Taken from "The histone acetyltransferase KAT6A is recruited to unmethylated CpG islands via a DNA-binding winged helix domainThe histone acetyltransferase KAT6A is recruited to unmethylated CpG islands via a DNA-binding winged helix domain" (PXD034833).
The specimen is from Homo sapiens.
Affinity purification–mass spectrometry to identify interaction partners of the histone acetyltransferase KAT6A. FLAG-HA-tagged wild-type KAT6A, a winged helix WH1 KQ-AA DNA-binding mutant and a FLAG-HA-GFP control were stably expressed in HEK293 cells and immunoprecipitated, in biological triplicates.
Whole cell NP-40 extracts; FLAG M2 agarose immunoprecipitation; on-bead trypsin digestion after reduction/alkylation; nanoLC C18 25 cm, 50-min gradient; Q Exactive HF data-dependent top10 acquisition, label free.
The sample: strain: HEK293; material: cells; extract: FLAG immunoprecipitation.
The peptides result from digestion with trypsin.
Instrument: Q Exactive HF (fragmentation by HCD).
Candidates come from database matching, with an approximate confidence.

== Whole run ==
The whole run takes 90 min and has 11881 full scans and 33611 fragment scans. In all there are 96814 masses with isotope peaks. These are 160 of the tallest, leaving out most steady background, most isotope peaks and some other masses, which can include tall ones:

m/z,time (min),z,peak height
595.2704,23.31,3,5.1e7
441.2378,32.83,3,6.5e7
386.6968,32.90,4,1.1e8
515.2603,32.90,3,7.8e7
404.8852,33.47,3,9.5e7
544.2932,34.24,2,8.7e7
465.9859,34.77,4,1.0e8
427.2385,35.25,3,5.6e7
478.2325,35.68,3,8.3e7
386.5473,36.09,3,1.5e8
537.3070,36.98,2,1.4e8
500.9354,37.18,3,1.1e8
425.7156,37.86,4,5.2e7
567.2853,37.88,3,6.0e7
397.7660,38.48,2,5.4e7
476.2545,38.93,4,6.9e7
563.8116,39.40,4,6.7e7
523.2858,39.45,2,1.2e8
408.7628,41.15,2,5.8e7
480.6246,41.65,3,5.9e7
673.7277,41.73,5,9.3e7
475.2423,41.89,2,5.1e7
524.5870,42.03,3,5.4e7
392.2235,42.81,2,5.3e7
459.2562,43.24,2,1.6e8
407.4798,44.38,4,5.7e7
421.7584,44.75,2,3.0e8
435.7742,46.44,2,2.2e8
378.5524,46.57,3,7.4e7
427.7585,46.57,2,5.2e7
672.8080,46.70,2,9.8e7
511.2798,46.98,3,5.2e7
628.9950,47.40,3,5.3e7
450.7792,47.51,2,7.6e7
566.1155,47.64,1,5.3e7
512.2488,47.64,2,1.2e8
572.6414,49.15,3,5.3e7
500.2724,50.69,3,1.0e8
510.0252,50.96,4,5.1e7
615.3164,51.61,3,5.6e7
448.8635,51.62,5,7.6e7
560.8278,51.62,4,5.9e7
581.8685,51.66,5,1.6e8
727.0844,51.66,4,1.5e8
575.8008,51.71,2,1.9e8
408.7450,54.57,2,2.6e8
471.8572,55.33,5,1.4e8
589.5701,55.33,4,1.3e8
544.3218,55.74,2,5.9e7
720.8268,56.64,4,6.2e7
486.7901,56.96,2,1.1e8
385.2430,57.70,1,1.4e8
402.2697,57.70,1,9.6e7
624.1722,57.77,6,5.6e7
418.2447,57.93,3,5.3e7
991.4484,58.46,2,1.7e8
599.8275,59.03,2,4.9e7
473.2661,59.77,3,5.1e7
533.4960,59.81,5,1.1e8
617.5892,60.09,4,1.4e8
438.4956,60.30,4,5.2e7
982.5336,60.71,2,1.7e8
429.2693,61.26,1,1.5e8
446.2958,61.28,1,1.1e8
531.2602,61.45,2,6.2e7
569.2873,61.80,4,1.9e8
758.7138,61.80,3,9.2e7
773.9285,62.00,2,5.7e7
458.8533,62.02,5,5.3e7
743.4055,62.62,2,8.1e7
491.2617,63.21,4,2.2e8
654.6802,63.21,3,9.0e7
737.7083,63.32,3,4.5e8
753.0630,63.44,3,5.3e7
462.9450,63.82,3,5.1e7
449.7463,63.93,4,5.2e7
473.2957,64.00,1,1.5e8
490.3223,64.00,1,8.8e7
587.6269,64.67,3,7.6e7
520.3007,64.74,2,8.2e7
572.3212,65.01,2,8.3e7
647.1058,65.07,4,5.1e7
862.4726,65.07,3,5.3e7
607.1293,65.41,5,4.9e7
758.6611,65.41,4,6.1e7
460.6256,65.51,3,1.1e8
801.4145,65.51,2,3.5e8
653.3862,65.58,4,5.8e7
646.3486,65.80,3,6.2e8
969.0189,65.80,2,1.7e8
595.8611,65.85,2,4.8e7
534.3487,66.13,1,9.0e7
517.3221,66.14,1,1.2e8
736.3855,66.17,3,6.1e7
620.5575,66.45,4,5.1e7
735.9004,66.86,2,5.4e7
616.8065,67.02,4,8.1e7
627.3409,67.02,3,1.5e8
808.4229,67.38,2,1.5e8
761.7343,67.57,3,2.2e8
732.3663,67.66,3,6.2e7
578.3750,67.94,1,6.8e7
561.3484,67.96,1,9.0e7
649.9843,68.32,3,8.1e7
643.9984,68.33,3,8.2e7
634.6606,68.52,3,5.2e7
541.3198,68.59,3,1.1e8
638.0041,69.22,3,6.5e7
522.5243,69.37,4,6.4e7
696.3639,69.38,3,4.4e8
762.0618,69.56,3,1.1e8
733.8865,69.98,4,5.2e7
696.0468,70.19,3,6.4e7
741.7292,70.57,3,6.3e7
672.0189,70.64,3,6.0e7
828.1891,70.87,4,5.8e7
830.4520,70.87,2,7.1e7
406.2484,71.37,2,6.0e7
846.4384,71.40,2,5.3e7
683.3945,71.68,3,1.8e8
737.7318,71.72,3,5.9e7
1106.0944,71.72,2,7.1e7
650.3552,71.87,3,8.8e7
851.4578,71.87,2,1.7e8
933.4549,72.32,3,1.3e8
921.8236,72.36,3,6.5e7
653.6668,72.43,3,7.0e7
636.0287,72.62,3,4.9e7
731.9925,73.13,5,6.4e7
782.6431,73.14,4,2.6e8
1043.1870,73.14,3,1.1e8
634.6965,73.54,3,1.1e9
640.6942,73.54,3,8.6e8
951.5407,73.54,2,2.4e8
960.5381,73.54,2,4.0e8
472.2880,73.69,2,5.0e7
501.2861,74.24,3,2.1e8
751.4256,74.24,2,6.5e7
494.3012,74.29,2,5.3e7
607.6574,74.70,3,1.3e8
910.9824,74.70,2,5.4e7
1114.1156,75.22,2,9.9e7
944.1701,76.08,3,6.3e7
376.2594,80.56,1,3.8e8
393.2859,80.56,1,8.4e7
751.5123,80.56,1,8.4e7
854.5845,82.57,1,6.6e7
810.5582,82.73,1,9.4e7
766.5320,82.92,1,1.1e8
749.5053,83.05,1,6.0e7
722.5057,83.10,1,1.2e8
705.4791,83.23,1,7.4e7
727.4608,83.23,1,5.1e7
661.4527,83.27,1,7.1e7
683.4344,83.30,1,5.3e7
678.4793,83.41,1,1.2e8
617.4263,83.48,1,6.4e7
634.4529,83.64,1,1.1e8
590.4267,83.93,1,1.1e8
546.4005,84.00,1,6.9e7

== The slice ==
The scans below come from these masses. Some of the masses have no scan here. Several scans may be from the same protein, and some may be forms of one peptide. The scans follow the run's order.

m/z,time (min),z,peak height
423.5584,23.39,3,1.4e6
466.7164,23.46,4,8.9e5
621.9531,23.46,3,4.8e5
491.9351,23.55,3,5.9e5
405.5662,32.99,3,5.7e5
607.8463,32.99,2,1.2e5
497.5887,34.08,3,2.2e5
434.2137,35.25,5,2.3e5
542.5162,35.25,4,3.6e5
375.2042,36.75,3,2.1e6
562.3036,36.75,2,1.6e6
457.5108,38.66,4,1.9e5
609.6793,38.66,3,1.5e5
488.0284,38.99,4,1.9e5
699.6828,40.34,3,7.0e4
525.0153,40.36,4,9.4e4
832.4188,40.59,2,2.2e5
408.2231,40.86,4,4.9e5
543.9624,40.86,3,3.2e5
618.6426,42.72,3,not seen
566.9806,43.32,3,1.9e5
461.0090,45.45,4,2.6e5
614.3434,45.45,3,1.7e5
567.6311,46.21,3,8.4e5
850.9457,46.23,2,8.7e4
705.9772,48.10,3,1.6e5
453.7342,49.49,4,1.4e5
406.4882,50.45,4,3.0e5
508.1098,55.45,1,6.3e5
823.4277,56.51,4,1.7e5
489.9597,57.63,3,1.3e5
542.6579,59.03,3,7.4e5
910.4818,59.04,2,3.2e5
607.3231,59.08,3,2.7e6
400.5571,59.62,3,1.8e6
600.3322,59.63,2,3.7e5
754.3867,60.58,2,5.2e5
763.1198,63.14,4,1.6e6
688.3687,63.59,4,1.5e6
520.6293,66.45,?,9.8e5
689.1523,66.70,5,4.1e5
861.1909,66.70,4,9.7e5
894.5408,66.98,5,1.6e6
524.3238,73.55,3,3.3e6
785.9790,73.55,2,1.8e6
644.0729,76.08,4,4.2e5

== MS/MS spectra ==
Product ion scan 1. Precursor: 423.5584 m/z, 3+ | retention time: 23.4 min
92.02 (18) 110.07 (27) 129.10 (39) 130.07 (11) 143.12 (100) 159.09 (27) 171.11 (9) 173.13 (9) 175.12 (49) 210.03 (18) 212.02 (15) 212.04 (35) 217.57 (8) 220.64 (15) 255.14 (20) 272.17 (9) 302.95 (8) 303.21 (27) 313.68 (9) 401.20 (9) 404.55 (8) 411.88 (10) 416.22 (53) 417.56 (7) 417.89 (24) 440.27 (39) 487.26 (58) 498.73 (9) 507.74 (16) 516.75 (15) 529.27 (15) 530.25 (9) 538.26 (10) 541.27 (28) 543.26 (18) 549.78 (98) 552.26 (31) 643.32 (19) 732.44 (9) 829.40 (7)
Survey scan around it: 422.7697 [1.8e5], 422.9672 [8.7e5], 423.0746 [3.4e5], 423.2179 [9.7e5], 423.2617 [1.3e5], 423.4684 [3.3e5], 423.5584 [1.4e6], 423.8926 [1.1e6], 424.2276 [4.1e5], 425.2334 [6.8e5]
Marked peaks: y1 +R (175.12); y2 +K (303.21); y3 +H (440.27); y3(2+) (220.64); y4(2+) +W (313.68); y8(2+) (549.78); y9(3+) +I (404.55); b2 +GI (171.11); b5 +SRD (529.27); b6 +N (643.32); b7 +W (829.40); y8-NH3(2+) (541.27); a2 (143.12); parent-H2O(3+) (417.56); parent-NH3(3+) (417.89); Imm-H (110.07); Imm-W (159.09)
Best hit: GISRDNWHKR 99%

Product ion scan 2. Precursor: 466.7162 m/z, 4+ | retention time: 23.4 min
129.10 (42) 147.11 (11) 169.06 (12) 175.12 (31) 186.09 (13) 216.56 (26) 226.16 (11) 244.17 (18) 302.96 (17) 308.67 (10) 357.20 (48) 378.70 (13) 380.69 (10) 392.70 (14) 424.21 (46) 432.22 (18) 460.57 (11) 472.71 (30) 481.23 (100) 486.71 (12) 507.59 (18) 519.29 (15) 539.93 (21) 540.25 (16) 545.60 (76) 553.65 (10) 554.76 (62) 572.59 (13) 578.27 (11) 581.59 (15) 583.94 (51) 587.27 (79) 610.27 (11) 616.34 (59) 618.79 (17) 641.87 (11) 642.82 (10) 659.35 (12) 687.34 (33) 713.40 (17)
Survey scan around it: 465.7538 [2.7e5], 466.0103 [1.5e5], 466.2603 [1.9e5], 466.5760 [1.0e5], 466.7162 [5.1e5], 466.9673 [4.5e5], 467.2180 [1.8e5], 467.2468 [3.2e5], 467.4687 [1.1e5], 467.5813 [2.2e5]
Marked peaks: y1 +R (175.12); y3 +QE (432.22); y6(2+) +GRD (380.69); y7(2+) +S (424.21); y8(2+) +N (481.23); y9(2+) +F (554.76); y10(2+) +Q (618.79); y12(3+) +RQ (507.59); y13(3+) +N (545.60); y14(3+) +D (583.94); y8-NH3(2+) (472.71); b5-H2O (610.27)
Best hit: NDNRQQFNSGRDQER 99%
Probable co-eluting peptide: KREDSAPPSSVAR, charge 3, m/z 467.25; its peaks: y5 (519.29); y6 (616.34); b6 (687.34); y7 (713.40)

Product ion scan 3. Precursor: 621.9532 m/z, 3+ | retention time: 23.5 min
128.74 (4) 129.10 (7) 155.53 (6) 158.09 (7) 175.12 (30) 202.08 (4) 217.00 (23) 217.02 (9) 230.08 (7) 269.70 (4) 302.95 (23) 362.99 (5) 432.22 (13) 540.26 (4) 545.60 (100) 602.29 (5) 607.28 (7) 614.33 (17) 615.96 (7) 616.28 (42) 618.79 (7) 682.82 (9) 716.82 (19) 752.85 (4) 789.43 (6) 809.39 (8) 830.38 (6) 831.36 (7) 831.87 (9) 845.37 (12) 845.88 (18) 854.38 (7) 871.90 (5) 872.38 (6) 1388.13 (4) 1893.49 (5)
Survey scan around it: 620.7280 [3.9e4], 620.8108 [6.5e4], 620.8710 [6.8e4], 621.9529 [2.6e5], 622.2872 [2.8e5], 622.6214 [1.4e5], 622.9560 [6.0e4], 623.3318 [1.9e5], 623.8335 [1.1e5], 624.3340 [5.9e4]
The same neutral mass as scan 2, at another charge and at about the same time. Shared peaks include scan 2's y1, y3, y10(2+) and y13(3+).
Marked peaks: y1 +R (175.12); y3 +QE (432.22); y10(2+) (618.79); y11(2+) +Q (682.82); y13(3+) +NR (545.60); b2 +ND (230.08); b12(2+) (716.82); b14(2+) +QE (845.37); y1-NH3 (158.09); y7-NH3 (830.38); y13-NH3(2+) (809.39); a2 (202.08); parent-NH3(3+) (616.28); b14(2+) isotope (845.88)
Best hit: NDNRQQFNSGRDQER 90%

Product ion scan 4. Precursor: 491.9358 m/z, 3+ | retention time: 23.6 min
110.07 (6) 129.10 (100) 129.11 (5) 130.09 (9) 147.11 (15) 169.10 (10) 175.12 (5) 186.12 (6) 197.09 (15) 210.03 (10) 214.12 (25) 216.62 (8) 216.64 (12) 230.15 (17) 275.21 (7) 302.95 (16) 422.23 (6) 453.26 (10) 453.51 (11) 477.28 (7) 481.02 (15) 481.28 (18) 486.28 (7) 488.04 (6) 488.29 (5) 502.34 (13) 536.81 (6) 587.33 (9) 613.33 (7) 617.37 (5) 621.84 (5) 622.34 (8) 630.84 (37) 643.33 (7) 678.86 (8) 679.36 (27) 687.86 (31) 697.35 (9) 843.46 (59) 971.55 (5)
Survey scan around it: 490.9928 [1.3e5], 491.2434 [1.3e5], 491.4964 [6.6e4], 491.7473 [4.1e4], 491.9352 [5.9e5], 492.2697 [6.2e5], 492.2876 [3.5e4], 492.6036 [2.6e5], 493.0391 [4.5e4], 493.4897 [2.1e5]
Marked peaks: y1 +K (147.11); y2 +K (275.21); y5 +GGL (502.34); y6 +D (617.37); y8 +PE (843.46); y8(2+) (422.23); y9 +K (971.55); y9(2+) (486.28); y10(2+) +T (536.81); y11(2+) +T (587.33); y12(2+) +S (630.84); y13(2+) +N (687.86); b2 +VN (214.12); y1-H2O (129.10); y1-NH3 (130.09); y9-H2O(2+) (477.28); y12-H2O(2+) (621.84); y12-NH3(2+) (622.34); y13-H2O(2+) (678.86); y13-NH3(2+) (679.36); b2-NH3 (197.09); b6-H2O (613.33); a2 (186.12); internal TK (230.15)
Best hit: VNSTTKPEDGGLKK 99%

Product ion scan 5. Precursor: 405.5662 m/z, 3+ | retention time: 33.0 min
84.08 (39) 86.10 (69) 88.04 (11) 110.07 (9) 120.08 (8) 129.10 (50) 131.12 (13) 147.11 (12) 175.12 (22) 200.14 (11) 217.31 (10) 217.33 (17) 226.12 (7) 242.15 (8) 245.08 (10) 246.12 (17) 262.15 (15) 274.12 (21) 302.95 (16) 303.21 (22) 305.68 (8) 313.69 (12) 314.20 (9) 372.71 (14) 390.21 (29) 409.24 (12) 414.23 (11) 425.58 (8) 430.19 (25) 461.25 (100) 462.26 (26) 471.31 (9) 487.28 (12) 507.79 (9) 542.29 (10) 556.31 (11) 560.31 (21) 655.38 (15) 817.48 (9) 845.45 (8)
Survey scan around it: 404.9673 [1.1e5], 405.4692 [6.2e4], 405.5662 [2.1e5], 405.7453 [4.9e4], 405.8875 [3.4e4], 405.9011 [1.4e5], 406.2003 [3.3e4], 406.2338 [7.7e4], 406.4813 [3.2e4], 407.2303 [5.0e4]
Marked peaks: y1 +R (175.12); y2 +S (262.15); y3 +Q (390.21); y4 +A (461.25); y5 +V (560.31); y8 +ADV (845.45); y9(2+) +K (487.28); b2 +LQ (242.15); b5 +KAD (556.31); b6 +V (655.38); internal KA (200.14); internal KADV (414.23); Imm-K-NH3 (84.08); Imm-L/I (86.10); Imm-D (88.04)
Best hit: LQKADVVAQSR 99%

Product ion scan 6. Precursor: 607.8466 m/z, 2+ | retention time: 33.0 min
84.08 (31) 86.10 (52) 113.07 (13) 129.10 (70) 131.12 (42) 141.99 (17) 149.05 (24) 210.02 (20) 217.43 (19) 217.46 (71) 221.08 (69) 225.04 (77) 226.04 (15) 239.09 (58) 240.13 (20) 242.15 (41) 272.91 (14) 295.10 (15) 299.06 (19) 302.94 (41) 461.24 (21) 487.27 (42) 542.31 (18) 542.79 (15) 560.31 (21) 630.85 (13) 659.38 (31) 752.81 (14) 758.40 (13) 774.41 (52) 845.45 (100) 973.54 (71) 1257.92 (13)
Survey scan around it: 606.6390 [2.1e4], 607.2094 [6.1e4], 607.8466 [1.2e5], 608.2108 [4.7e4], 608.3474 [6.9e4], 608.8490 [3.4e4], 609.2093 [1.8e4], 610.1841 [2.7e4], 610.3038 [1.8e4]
The same neutral mass as scan 5, at another charge and at about the same time. Recurring here: that scan's b2, y4, y5, y8 and y9(2+).
Marked peaks: y4 (461.24); y5 +V (560.31); y6 +V (659.38); y7 +D (774.41); y8 +A (845.45); y9 +K (973.54); y9(2+) (487.27); b2 +LQ (242.15); y5-H2O (542.31); y10-NH3(2+) (542.79); Imm-K-NH3 (84.08); Imm-L/I (86.10)
Best hit: LQKADVVAQSR 99%

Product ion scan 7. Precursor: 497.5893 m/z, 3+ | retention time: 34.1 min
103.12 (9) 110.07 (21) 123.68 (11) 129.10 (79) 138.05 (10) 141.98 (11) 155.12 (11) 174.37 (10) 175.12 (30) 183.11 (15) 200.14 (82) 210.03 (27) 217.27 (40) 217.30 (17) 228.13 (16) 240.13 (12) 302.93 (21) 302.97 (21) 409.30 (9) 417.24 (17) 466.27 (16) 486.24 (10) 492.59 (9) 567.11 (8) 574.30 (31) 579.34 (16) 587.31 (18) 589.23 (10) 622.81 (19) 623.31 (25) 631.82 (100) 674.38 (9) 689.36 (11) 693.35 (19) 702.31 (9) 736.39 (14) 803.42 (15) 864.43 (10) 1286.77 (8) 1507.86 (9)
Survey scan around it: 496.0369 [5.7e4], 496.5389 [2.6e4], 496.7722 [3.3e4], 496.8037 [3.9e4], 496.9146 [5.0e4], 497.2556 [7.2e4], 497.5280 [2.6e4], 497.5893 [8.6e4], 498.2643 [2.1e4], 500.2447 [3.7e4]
Marked peaks: no assignments
Best hit: unidentified

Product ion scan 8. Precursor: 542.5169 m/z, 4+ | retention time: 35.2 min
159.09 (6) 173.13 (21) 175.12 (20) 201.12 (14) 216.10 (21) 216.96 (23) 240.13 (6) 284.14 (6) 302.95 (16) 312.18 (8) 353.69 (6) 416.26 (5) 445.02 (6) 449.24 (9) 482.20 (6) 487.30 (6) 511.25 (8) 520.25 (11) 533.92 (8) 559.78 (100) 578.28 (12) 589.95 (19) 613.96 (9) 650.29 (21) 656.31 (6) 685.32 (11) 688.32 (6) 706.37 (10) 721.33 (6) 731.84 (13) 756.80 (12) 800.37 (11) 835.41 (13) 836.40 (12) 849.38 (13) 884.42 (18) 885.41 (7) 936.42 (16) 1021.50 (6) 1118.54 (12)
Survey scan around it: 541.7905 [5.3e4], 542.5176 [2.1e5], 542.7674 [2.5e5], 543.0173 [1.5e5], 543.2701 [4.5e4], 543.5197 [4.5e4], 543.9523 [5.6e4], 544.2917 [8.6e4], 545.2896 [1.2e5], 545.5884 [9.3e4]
Marked peaks: y1 +R (175.12); y2 +H (312.18); y3 +H (449.24); y4 +E (578.28); y5 +K (706.37); y5(2+) (353.69); y6 +E (835.41); y7 +W (1021.50); y7(2+) (511.25); y8 +P (1118.54); y8(2+) (559.78); y11(2+) +AAD (688.32); y12(2+) +S (731.84); y13(2+) +H (800.37); y13(3+) (533.92); y15(2+) +PA (884.42); y15(3+) (589.95); y18(3+) +GAA (656.31); y19(3+) +S (685.32); b2 +LS (201.12); b3-H2O (240.13); a2 (173.13); internal SGA (216.10); internal PW (284.14); Imm-W (159.09)
Best hit: LSGAAPAHSAADPWEKEHHR 99%

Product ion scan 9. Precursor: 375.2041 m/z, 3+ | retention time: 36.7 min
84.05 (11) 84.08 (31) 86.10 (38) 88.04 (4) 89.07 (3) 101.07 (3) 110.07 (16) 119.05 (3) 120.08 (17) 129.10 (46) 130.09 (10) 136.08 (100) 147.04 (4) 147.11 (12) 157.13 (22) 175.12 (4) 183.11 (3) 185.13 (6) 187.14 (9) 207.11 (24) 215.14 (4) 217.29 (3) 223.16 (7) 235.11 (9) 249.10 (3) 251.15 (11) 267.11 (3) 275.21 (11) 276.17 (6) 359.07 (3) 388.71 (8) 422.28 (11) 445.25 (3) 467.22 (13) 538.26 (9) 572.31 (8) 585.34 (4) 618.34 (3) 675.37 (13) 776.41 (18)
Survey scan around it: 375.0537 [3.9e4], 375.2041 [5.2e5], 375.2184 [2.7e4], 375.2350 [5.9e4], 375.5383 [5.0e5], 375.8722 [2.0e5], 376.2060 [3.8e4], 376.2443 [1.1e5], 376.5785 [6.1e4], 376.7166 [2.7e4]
Marked peaks: y1 +K (147.11); y2 +K (275.21); y5 +DEV (618.34); y6 +G (675.37); y7 +T (776.41); y7(2+) (388.71); y8(2+) +L (445.25); b2 +YA (235.11); y1-H2O (129.10); y1-NH3 (130.09); a2 (207.11); internal AL-CO (157.13); internal AL (185.13); internal LT-CO (187.14); internal LT (215.14); Imm-E-H2O (84.05); Imm-K-NH3 (84.08); Imm-L/I (86.10); Imm-D (88.04); Imm-Y (136.08)
Best hit: YALTGDEVKK 99%

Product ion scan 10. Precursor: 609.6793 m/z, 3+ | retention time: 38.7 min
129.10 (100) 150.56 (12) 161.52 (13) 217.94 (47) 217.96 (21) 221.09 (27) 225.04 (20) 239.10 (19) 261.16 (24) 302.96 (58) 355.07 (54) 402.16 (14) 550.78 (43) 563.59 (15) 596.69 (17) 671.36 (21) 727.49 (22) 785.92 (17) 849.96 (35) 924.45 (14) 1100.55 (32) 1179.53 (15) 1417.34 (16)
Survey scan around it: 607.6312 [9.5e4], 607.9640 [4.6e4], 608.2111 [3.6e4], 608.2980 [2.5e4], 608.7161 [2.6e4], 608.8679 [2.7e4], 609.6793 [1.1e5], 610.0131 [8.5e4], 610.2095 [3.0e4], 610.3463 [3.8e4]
Marked peaks: y2 +NK (261.16); y9 (1100.55); y9(2+) (550.78); y14(2+) (785.92); y15(2+) +K (849.96); b2(2+) +KK (129.10); b7 (727.49)
Best hit: KKGAKLTPEEEEILNK 90%

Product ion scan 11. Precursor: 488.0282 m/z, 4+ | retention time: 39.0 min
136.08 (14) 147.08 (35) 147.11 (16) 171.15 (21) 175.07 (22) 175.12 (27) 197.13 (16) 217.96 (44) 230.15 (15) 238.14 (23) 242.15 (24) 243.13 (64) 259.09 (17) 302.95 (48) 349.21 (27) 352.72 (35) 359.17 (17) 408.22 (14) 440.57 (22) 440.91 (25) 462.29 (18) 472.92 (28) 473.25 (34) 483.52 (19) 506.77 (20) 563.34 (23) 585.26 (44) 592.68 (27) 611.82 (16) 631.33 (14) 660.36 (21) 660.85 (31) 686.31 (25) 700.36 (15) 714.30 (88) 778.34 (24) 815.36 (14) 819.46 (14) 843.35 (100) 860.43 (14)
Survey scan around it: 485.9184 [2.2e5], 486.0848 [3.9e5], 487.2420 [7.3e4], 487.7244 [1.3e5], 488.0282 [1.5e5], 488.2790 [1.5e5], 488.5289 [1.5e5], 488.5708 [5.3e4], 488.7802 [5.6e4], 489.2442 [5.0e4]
Marked peaks: y1 +K (147.11); y3 +TT (349.21); y4 +I (462.29); y6(2+) +NK (352.72); y7 +D (819.46); y15(3+) (563.34); b2 +SS (175.07); y2-H2O (230.15); a2 (147.08); parent-H2O(4+) (483.52)
Best hit: SSSTKGKLELVDNKITTK 90%

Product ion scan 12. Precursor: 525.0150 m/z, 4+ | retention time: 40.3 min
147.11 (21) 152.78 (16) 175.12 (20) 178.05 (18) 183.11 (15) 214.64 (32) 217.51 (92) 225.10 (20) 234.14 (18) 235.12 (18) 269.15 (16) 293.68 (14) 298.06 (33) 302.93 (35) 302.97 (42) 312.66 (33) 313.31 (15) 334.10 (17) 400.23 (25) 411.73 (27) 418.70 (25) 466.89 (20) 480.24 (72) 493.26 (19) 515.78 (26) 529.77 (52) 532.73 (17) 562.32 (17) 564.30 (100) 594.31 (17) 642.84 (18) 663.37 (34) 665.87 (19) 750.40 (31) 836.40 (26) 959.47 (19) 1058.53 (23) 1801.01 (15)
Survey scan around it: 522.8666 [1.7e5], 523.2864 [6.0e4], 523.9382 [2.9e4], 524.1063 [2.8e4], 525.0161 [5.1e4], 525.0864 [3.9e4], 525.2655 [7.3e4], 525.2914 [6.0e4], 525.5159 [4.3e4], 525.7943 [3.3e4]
Marked peaks: y1 +K (147.11); y2 +S (234.14); y5 +TSA (493.26); y6 +A (564.30); y7 +V (663.37); y8 +S (750.40); b2 +SH (225.10); b10 (959.47); b10(2+) (480.24); b11 +V (1058.53); b11(2+) (529.77)
Best hit: SHLVHGSSPGVMGTSVATSASK 90%

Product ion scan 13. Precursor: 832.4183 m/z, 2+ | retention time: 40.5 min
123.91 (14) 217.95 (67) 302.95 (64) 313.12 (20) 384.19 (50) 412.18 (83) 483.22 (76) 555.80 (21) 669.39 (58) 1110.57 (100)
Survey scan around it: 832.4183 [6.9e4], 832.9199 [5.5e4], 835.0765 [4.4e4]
Marked peaks: y6 (669.39); y11 (1110.57); y11(2+) (555.80); b3 +(pyro)-QSN (313.12); b4 +V (412.18); b5 +A (483.22); a4 (384.19)
Best hit: (pyro)-QSNVAAPGDATPPAEKK 90%

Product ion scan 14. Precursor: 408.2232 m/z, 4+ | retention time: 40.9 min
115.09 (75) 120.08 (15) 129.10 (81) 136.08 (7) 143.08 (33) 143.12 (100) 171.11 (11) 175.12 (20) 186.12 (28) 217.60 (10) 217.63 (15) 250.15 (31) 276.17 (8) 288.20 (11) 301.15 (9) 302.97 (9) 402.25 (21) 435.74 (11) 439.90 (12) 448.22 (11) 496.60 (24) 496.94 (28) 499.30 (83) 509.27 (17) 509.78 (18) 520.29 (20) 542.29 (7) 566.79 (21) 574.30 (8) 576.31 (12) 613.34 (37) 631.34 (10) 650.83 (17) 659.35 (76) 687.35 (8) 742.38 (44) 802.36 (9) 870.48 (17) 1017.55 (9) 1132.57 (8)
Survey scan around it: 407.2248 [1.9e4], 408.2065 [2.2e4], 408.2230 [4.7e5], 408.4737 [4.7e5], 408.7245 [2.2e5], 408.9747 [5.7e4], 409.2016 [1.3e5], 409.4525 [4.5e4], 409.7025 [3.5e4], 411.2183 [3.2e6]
Marked peaks: y1 +R (175.12); y2 +L (288.20); y3 +N (402.25); y4 +P (499.30); y4(2+) (250.15); y6 +EN (742.38); y7 +K (870.48); y7(2+) (435.74); y9 +DF (1132.57); y9(2+) (566.79); y11(2+) +GK (659.35); y11(3+) (439.90); y13(3+) +GI (496.60); y14(3+) +A (520.29); b2 +AA (143.08); b7 (613.34); b10 +FKE (1017.55); b10(2+) (509.27); y11-NH3(2+) (650.83); a2 (115.09); internal GI-CO (143.12); internal GI (171.11); internal GK (186.12); internal FK (276.17); internal GKD (301.15); internal GKDF (448.22); Imm-F (120.08); y13(3+) isotope (496.94)
Best hit: AAGIGKDFKENPNLR 99%

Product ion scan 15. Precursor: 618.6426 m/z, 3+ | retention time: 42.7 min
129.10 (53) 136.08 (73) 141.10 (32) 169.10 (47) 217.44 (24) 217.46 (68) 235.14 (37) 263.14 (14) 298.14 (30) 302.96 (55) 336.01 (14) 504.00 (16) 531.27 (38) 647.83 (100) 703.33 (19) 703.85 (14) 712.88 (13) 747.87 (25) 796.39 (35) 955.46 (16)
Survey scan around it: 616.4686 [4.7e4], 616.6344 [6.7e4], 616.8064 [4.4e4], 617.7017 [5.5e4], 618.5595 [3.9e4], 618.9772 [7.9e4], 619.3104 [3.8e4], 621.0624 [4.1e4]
Marked peaks: y9 (955.46); y12(2+) +PEL (647.83); y14(2+) +AE (747.87); y15(2+) +P (796.39); y15(3+) (531.27); b2 +VY (263.14); y13-H2O(2+) (703.33); y13-NH3(2+) (703.85); a2 (235.14); internal PA-CO (141.10); internal PA (169.10); internal PAE (298.14); Imm-Y (136.08)
Best hit: VYPAEPELQSHQASAAR 90%

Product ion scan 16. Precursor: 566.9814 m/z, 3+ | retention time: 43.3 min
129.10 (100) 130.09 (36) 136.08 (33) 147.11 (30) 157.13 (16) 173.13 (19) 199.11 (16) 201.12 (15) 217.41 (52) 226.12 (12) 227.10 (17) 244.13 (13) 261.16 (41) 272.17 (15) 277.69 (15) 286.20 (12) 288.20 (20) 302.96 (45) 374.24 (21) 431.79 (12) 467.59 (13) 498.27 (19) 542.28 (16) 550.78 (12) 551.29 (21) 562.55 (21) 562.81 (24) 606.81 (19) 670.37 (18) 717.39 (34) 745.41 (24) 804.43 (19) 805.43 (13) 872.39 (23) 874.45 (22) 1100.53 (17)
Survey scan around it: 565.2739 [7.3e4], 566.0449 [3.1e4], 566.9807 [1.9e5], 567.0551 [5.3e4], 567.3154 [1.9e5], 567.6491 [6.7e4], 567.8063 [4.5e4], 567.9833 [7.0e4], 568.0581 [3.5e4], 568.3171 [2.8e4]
Marked peaks: y1 +K (147.11); y2 +N (261.16); y3 +L (374.24); y6 +EEI (745.41); y7 +E (874.45); y9(2+) +PE (550.78); b11(2+) (606.81); y1-H2O (129.10); y1-NH3 (130.09); y2-NH3 (244.13)
Best hit: KGAKLTPEEEEILNK 99%

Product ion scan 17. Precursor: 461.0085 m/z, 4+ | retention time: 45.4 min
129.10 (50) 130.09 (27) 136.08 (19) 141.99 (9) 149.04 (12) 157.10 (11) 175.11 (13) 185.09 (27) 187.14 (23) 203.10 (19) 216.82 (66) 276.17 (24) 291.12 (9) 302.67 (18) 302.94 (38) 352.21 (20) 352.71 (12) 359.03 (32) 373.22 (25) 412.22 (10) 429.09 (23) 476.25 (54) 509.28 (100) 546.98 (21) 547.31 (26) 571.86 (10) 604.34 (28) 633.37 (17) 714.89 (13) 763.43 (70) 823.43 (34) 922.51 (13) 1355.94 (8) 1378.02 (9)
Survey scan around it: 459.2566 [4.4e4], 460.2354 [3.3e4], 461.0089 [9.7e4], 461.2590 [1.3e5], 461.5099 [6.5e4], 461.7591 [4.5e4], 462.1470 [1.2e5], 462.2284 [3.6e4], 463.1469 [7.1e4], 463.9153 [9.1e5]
Marked peaks: y2 +TR (276.17); y4 +AE (476.25); y5 +K (604.34); y5(2+) (302.67); y6(2+) +V (352.21); y12(2+) (714.89); y13(2+) +P (763.43); y13(3+) (509.28); y14(3+) +L (546.98); b2 +TT (203.10); b2-H2O (185.09); a2 (175.11); y14(3+) isotope (547.31)
Best hit: TTLPERPLTEVKAETR 90%

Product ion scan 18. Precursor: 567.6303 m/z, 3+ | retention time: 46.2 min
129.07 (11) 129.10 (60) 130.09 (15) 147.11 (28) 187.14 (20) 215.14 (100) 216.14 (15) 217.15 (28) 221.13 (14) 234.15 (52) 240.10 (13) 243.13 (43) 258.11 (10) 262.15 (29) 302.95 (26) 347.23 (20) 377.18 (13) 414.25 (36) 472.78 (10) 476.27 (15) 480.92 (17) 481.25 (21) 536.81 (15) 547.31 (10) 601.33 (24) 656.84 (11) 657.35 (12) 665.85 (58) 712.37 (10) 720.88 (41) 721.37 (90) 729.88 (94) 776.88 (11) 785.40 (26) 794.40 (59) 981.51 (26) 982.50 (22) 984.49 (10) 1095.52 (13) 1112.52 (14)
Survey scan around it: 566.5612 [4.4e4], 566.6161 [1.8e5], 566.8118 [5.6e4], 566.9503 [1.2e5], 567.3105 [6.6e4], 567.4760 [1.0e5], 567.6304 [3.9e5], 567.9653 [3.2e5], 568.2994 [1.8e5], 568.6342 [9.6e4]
Marked peaks: y1 +K (147.11); y2 +S (234.15); y3 +L (347.23); y4 +E (476.27); y5 +A (547.31); y8(2+) +QRL (472.78); y9(2+) +Q (536.81); y10(2+) +E (601.33); y11(2+) +E (665.85); y12(2+) +Q (729.88); y13(2+) +E (794.40); b2 +LE (243.13); y1-H2O (129.10); y1-NH3 (130.09); y2-H2O (216.14); y11-H2O(2+) (656.84); y11-NH3(2+) (657.35); y12-H2O(2+) (720.88); y12-NH3(2+) (721.37); y13-H2O(2+) (785.40); a2 (215.14); internal EQ-H2O (240.10); internal EQ (258.11)
Best hit: LEQEEQQRLAELSK 99%

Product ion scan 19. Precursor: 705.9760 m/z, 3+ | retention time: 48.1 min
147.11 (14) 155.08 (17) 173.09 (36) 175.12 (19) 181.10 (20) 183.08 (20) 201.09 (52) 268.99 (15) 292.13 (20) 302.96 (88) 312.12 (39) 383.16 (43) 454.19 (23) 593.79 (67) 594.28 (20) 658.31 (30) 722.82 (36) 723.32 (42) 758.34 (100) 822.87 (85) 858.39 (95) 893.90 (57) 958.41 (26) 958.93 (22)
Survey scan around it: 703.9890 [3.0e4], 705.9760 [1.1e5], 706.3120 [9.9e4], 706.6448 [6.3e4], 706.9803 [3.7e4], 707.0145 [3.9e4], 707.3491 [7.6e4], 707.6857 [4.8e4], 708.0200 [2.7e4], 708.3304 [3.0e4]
Marked peaks: y1 +R (175.12); y3(2+) +EG (181.10); y10(2+) (593.79); y11(2+) +E (658.31); y12(2+) +E (722.82); y13(2+) +A (758.34); y14(2+) +E (822.87); y15(2+) +A (858.39); y16(2+) +A (893.90); y17(2+) +E (958.41); b2 +EA (201.09); b2-H2O (183.08); b3-H2O (312.12); b4-H2O (383.16); b5-H2O (454.19); a2 (173.09)
Best hit: EAEAAEAEEPWGEEAREGR 99%

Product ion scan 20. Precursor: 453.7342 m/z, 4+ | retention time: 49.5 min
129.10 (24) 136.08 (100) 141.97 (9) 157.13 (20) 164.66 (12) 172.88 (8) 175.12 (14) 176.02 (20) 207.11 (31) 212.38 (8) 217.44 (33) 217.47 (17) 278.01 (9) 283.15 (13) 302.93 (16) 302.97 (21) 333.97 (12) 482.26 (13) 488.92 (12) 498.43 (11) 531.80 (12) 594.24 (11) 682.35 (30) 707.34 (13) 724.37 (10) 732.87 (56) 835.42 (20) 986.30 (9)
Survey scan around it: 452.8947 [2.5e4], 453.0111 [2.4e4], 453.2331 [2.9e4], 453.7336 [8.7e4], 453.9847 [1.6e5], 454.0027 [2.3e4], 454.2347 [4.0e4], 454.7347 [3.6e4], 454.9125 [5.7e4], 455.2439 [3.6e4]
Marked peaks: y1 +R (175.12); y4 +C(cam)MQ (594.24); y5 +I (707.34); y6 +K (835.42); y7(2+) +K (482.26); y8(2+) +V (531.80); y11(2+) +GDE (682.35); y12(2+) +T (732.87); y12(3+) (488.92); a2 (207.11); Imm-Y (136.08)
Best hit: YALTGDEVKKIC(cam)MQR 99%

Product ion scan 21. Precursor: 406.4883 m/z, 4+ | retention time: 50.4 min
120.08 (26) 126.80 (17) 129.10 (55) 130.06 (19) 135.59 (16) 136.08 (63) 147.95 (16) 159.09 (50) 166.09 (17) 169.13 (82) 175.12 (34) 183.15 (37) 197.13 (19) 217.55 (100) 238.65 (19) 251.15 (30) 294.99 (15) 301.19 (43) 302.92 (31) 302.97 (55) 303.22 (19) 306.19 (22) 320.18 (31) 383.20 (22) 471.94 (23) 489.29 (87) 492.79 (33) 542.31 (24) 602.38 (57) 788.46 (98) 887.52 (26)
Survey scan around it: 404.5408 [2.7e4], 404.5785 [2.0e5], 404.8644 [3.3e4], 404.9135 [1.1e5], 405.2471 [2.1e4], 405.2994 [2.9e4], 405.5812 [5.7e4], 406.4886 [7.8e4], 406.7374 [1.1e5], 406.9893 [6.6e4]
Marked peaks: y1 +R (175.12); y2 +K (303.22); y3 +W (489.29); y4 +L (602.38); y5 +W (788.46); y6 +V (887.52); y7(2+) +P (492.79); b4(2+) (238.65); b5(2+) +Y (320.18); a2 (183.15); internal PV-CO (169.13); internal PV (197.13); internal LH (251.15); internal LHKY (542.31); Imm-Y (136.08); Imm-W (159.09)
Best hit: PLHKYPVWLWKR 99%

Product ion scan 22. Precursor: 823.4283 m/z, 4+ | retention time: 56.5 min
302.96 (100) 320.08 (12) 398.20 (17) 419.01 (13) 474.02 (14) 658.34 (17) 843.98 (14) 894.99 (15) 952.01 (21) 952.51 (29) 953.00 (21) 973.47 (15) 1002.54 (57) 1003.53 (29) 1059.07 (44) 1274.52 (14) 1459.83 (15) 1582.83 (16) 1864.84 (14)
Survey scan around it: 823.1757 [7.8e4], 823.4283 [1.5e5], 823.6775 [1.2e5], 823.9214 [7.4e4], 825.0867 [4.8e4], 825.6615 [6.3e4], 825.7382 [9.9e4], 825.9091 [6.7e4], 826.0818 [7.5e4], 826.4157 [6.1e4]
Marked peaks: y14 (1459.83); y16(2+) +QV (843.98); y18(2+) +DT (952.01); y19(2+) +T (1002.54); y20(2+) +L (1059.07); internal PATQ (398.20); y18(2+) isotope (952.51)
Best hit: EAPATQASSTTQLTDTQVLAAENKSLAADTKK isolated at M+1 60%

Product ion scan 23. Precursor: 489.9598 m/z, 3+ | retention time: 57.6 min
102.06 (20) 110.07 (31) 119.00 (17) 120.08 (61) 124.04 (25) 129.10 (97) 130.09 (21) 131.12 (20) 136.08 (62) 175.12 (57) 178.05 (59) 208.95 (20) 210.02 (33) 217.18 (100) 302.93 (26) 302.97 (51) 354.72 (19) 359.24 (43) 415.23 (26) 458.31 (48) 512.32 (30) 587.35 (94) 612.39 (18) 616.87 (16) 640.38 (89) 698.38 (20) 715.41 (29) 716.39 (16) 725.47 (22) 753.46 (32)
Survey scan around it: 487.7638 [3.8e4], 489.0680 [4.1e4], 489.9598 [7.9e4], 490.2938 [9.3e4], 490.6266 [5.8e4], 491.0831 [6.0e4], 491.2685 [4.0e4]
Marked peaks: y1 +R (175.12); y3 +AL (359.24); y4 +V (458.31); y5 +E (587.35); y6 +Q (715.41); b4 (512.32); b5 +Q (640.38); b6 +L (753.46); y6-NH3 (698.38); a5 (612.39); a6 (725.47); Imm-E (102.06)
Best hit: LRELQLQEVALR 99%

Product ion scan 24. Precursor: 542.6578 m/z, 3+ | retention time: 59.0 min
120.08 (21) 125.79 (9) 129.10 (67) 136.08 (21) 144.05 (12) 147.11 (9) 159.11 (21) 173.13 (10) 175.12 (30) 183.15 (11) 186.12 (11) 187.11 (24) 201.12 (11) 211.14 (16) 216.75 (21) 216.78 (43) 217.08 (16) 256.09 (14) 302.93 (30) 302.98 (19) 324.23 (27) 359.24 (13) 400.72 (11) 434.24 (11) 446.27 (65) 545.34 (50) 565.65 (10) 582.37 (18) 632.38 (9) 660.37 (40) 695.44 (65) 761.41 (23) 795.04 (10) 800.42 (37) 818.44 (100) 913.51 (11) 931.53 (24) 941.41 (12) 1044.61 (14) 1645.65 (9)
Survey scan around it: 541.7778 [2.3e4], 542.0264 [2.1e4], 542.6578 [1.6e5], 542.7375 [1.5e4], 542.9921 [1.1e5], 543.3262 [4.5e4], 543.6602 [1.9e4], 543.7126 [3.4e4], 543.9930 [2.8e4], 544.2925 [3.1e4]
Marked peaks: y1 +R (175.12); y3 +LA (359.24); y4 +S (446.27); y5 +V (545.34); y6 +D (660.37); y7 +T (761.41); y8 +G (818.44); y9 +I (931.53); y10 +L (1044.61); b2 +VS (187.11); b6 (582.37); b7 +L (695.44); y8-H2O (800.42); y8-H2O(2+) (400.72); y9-H2O (913.51); a2 (159.11); internal SL-CO (173.13); internal PL-CO (183.15); internal GK (186.12); internal SL (201.12); internal PL (211.14); internal TD (217.08); internal PLL (324.23)
Best hit: VSGKPLLIGTDVSLAR 99%

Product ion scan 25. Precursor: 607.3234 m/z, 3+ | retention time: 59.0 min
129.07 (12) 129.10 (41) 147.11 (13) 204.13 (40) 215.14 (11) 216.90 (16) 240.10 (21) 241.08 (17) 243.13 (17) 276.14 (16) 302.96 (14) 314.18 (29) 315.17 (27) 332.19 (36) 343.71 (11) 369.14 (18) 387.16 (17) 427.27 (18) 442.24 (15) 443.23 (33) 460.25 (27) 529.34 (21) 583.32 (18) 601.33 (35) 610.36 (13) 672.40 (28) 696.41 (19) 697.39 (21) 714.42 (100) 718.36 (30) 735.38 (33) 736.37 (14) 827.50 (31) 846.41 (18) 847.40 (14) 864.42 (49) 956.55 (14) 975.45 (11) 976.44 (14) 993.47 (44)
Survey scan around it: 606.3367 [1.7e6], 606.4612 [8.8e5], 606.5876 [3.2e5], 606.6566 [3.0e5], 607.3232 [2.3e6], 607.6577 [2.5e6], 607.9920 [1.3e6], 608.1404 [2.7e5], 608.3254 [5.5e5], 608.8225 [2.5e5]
Marked peaks: y1 +K (147.11); y2 +G (204.13); y3 +Q (332.19); y4 +Q (460.25); y6 +QF (735.38); y7 +E (864.42); y8 +E (993.47); b3 +NAK (314.18); b4 +I (427.27); b6 +SS (601.33); b7 +L (714.42); b8 +L (827.50); b9 +E (956.55); y1-H2O (129.10); y3-NH3 (315.17); y4-H2O (442.24); y4-NH3 (443.23); y6-NH3 (718.36); y7-H2O (846.41); y7-NH3 (847.40); y8-H2O (975.45); y8-NH3 (976.44); b6-H2O (583.32); b7-H2O (696.41); b7-NH3 (697.39); b13-NH3(2+) (736.37); internal LE-CO (215.14); internal LE (243.13); internal QF (276.14)
Best hit: NAKISSLLEEQFQQGK 99%

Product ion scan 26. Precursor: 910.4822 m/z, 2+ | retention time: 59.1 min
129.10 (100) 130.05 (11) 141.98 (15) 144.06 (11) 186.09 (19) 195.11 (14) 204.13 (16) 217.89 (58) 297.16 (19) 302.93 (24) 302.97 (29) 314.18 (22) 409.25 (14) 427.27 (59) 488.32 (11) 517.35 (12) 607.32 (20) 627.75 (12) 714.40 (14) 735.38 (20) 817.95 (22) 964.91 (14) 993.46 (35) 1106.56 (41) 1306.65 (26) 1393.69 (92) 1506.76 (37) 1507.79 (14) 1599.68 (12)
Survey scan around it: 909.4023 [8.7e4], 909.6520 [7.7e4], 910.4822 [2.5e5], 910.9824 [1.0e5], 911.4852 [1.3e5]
Same neutral mass as scan 25, in a different charge state and at about the same time. Recurring here: scan 25's b3, b4, y2, y6 and y8.
Marked peaks: y2 +GK (204.13); y5 +FQQ (607.32); y6 +Q (735.38); y8 +EE (993.46); y9 +L (1106.56); y11 +SL (1306.65); y12 +S (1393.69); y13 +I (1506.76); y14(2+) +K (817.95); b2 +NA (186.09); b3 +K (314.18); b4 +I (427.27); y1-H2O (129.10); b3-NH3 (297.16); b4-H2O (409.25)
Best hit: NAKISSLLEEQFQQGK 99%

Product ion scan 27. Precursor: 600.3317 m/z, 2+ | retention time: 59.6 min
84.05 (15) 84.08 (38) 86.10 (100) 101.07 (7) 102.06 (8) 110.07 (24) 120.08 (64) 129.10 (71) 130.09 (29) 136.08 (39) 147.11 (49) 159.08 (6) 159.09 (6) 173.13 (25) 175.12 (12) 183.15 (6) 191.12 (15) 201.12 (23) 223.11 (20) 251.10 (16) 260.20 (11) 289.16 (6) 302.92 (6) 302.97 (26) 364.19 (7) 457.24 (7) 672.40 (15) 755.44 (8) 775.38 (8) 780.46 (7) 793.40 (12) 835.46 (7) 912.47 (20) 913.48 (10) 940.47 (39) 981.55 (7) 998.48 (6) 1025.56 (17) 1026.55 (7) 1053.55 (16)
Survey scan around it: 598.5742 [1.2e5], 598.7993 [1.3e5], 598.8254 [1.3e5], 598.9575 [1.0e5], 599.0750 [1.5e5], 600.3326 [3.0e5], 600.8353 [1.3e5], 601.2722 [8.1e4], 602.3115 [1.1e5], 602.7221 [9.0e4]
Marked peaks: y1 +K (147.11); y2 +L (260.20); y8 (981.55); b7 (793.40); b8 +F (940.47); b9 +L (1053.55); y1-H2O (129.10); y1-NH3 (130.09); b7-H2O (775.38); a2 (191.12); a8 (912.47); a9 (1025.56); Imm-K-NH3 (84.08); Imm-L/I (86.10); Imm-F (120.08)
Best hit: AFSRFPSFLK 90%

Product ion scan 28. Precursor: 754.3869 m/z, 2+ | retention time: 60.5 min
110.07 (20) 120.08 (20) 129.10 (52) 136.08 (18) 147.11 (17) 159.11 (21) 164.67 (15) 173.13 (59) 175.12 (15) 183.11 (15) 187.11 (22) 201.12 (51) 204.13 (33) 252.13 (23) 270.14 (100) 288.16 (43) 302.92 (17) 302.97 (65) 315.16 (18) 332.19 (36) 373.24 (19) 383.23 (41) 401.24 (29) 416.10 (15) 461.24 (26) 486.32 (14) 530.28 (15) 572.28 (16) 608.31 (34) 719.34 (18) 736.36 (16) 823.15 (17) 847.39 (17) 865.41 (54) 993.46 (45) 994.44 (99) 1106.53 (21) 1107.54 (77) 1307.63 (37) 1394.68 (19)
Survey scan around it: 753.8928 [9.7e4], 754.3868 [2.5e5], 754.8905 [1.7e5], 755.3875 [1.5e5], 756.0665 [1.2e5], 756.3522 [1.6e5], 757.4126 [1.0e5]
Relative to scan 25, the neutral mass is about 312.19 Da lighter. Shared peaks include that scan's y1, y2 and y3.
Marked peaks: y1 +K (147.11); y2 +G (204.13); y3 +Q (332.19); y4 +Q(deam) (461.24); y5 +F (608.31); y6 +Q (736.36); y7 +E (865.41); y8 +E (994.44); y9 +L (1107.54); y11 +SL (1307.63); y12 +S (1394.68); b2 +IS (201.12); b3 +S (288.16); b4 +L (401.24); y1-H2O (129.10); y2-NH3 (187.11); y3-NH3 (315.16); y6-NH3 (719.34); y7-H2O (847.39); b2-H2O (183.11); b3-H2O (270.14); b4-H2O (383.23); a2 (173.13); a4 (373.24); Imm-F (120.08)
Best hit: ISSLLEEQFQ(deam)QGK 95%

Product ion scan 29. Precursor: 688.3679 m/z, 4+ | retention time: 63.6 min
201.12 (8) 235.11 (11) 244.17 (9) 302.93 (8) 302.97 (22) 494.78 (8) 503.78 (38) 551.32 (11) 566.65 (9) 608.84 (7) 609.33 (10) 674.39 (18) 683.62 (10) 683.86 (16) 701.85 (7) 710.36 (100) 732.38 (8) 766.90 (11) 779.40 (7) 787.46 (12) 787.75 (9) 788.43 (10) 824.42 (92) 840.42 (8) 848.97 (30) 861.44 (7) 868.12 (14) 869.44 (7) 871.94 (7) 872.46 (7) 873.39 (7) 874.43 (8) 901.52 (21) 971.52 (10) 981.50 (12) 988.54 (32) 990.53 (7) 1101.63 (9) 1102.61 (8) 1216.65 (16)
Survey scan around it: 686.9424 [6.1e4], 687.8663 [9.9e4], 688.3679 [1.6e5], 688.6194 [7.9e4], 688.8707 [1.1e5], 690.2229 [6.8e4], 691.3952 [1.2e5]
Marked peaks: no assignments
Best hit: unidentified

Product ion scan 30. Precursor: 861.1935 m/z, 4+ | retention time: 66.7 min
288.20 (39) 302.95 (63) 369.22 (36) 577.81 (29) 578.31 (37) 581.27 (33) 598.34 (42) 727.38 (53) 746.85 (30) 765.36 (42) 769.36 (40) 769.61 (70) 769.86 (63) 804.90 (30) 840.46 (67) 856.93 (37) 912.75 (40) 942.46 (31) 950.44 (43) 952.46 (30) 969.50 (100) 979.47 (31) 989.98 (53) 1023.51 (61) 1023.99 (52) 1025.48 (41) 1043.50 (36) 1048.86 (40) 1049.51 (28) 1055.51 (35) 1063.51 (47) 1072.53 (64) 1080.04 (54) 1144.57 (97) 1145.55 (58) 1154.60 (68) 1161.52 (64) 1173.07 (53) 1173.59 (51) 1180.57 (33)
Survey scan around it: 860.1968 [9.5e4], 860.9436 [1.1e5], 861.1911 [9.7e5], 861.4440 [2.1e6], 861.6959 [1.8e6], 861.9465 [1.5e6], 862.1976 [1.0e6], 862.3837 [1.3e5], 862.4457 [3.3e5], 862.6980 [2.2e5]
Marked peaks: y2 +LR (288.20); y4 +FY (598.34); y5 +E (727.38); y6 +L (840.46); y7 +E (969.50); y9(2+) +GK (577.81); y27(3+) (1048.86); y28(3+) +A (1072.53); b19(2+) (1023.51); b20(2+) +L (1080.04); b21(2+) +E (1144.57); b22(2+) +G (1173.07); y7-NH3 (952.46); parent-NH3(4+) (856.93); y9(2+) isotope (578.31)
Best hit: LLAC(cam)IASRPGQC(cam)GRADGYVLEGKELEFYLR 90%

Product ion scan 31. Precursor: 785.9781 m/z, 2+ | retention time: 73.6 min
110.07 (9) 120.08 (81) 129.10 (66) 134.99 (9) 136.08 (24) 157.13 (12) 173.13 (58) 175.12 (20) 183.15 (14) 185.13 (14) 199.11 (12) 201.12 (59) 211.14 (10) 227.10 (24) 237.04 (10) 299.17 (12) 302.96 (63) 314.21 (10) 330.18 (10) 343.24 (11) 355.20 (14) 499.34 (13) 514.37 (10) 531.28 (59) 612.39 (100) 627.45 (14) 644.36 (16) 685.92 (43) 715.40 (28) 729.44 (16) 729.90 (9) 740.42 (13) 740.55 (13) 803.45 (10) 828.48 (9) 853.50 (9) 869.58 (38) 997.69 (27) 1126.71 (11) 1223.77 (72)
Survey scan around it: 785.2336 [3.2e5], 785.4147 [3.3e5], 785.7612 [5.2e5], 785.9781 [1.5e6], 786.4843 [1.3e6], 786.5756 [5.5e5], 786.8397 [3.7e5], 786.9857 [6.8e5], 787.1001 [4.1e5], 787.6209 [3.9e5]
Marked peaks: y1 +R (175.12); y4 +LLI (514.37); y5 +L (627.45); y6 +L (740.55); y7 +E (869.58); y8 +K (997.69); y8(2+) (499.34); y9 +E (1126.71); y10 +P (1223.77); y10(2+) (612.39); y11(2+) +F (685.92); y12(2+) +S (729.44); b2 +IS (201.12); b3-H2O (330.18); a2 (173.13); internal PE-CO (199.11); internal PE (227.10); internal PEK (355.20); Imm-F (120.08)
Best hit: ISFPEKELLLLIR 90%

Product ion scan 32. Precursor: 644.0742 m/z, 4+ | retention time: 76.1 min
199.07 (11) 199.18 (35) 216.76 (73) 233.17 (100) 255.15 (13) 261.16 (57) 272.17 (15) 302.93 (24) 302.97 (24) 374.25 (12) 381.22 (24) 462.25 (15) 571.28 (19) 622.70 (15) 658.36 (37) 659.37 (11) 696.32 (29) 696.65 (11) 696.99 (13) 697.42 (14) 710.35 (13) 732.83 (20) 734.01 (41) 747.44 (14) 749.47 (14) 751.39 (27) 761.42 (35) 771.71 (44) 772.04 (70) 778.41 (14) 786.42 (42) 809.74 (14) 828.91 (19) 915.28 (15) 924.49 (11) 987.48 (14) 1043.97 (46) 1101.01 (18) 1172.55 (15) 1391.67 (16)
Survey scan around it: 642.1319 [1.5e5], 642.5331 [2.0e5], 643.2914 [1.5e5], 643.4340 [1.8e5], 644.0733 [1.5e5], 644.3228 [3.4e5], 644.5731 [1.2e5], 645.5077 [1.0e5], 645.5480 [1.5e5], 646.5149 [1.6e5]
Marked peaks: y2 +PR (272.17); y5 +SWL (658.36); y6 +Q (786.42); y7(2+) +H (462.25); y9(2+) +SM (571.28); y13(2+) (828.91); y17(2+) (1043.97); y17(3+) (696.32); y18(3+) +I (734.01); y19(3+) +I (771.71); b2 +FL (261.16); b3 +I (374.25); y2-NH3 (255.15); a2 (233.17); y19(3+) isotope (772.04)
Best hit: FLIIDEADRMIDSMHQSWLPR 90%

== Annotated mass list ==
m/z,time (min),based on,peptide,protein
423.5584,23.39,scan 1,GISRDNWHKR,RPS8
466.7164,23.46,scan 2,NDNRQQFNSGRDQER,SCAF4
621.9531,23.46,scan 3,NDNRQQFNSGRDQER,SCAF4
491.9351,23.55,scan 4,VNSTTKPEDGGLKK,DCAF1
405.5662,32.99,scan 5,LQKADVVAQSR,DCAF1
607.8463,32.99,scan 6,LQKADVVAQSR,DCAF1
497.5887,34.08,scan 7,unassigned,-
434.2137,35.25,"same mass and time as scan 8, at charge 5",LSGAAPAHSAADPWEKEHHR,PIMREG
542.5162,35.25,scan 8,LSGAAPAHSAADPWEKEHHR,PIMREG
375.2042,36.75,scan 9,YALTGDEVKK,RPS4X (or a close relative)
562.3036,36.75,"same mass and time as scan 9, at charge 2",YALTGDEVKK,RPS4X (or a close relative)
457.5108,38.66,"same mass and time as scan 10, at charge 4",KKGAKLTPEEEEILNK,RPS8
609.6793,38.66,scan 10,KKGAKLTPEEEEILNK,RPS8
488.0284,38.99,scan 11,SSSTKGKLELVDNKITTK,PRP4K
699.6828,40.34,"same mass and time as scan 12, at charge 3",SHLVHGSSPGVMGTSVATSASK,NUP214
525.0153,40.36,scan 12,SHLVHGSSPGVMGTSVATSASK,NUP214
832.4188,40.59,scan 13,(pyro)-QSNVAAPGDATPPAEKK,PPP1R10
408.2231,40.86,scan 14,AAGIGKDFKENPNLR,PRP4K
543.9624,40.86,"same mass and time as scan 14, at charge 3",AAGIGKDFKENPNLR,PRP4K
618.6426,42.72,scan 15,VYPAEPELQSHQASAAR,ACAD10
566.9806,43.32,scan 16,KGAKLTPEEEEILNK,RPS8
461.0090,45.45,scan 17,TTLPERPLTEVKAETR,PPP1R10
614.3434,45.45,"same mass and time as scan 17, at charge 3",TTLPERPLTEVKAETR,PPP1R10
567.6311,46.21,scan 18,LEQEEQQRLAELSK,TIMM50
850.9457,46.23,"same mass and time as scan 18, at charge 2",LEQEEQQRLAELSK,TIMM50
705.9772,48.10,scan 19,EAEAAEAEEPWGEEAREGR,MEN1
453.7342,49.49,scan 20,YALTGDEVKKIC(cam)MQR,RPS4X (or a close relative)
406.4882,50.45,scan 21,PLHKYPVWLWKR,MRPL28
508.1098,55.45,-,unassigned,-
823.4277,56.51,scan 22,EAPATQASSTTQLTDTQVLAAENKSLAADTKK isolated at M+1 (uncertain),"MAGED2, if the peptide is right"
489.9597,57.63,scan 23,LRELQLQEVALR,DCAF1
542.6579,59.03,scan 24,VSGKPLLIGTDVSLAR,DCAF1
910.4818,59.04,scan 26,NAKISSLLEEQFQQGK,RPS8
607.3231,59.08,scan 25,NAKISSLLEEQFQQGK,RPS8
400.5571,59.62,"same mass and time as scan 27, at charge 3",AFSRFPSFLK,RBM42
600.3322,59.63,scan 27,AFSRFPSFLK,RBM42
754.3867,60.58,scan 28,ISSLLEEQFQ(deam)QGK,RPS8
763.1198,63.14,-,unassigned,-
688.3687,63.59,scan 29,unassigned,-
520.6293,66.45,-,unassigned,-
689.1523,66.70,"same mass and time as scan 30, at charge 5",LLAC(cam)IASRPGQC(cam)GRADGYVLEGKELEFYLR,RPS8
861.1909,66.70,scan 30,LLAC(cam)IASRPGQC(cam)GRADGYVLEGKELEFYLR,RPS8
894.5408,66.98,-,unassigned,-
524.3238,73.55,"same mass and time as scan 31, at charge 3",ISFPEKELLLLIR,DCAF1
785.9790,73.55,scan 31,ISFPEKELLLLIR,DCAF1
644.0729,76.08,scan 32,FLIIDEADRMIDSMHQSWLPR,DDX51

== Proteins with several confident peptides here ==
- Scans 1, 10, 16, 25, 26, 28 and 30: 6 peptides of Small ribosomal subunit protein eS8 (RPS8, P62241). These scans cover residues 2-11, 124-139 and 155-200 of its 208 residues.
- Scans 4, 5, 6, 23, 24 and 31: 5 peptides of DDB1- and CUL4-associated factor 1 (DCAF1, Q9Y4B6). These scans cover residues 179-190, 253-266 and 816-855 of its 1507 residues.
- Scans 9 and 20: 2 peptides of Small ribosomal subunit protein eS4, X isoform (RPS4X, P62701). These scans cover residues 54-68 of its 263 residues. Each could also come from a close relative.
- Scans 11 and 14: 2 peptides of Serine/threonine-protein kinase PRP4 homolog (PRP4K, Q13523). These scans cover residues 164-181 and 651-665 of its 1007 residues.
- Scans 13 and 17: 2 peptides of Serine/threonine-protein phosphatase 1 regulatory subunit 10 (PPP1R10, Q96QC0). These scans cover residues 168-183 and 246-262 of its 940 residues.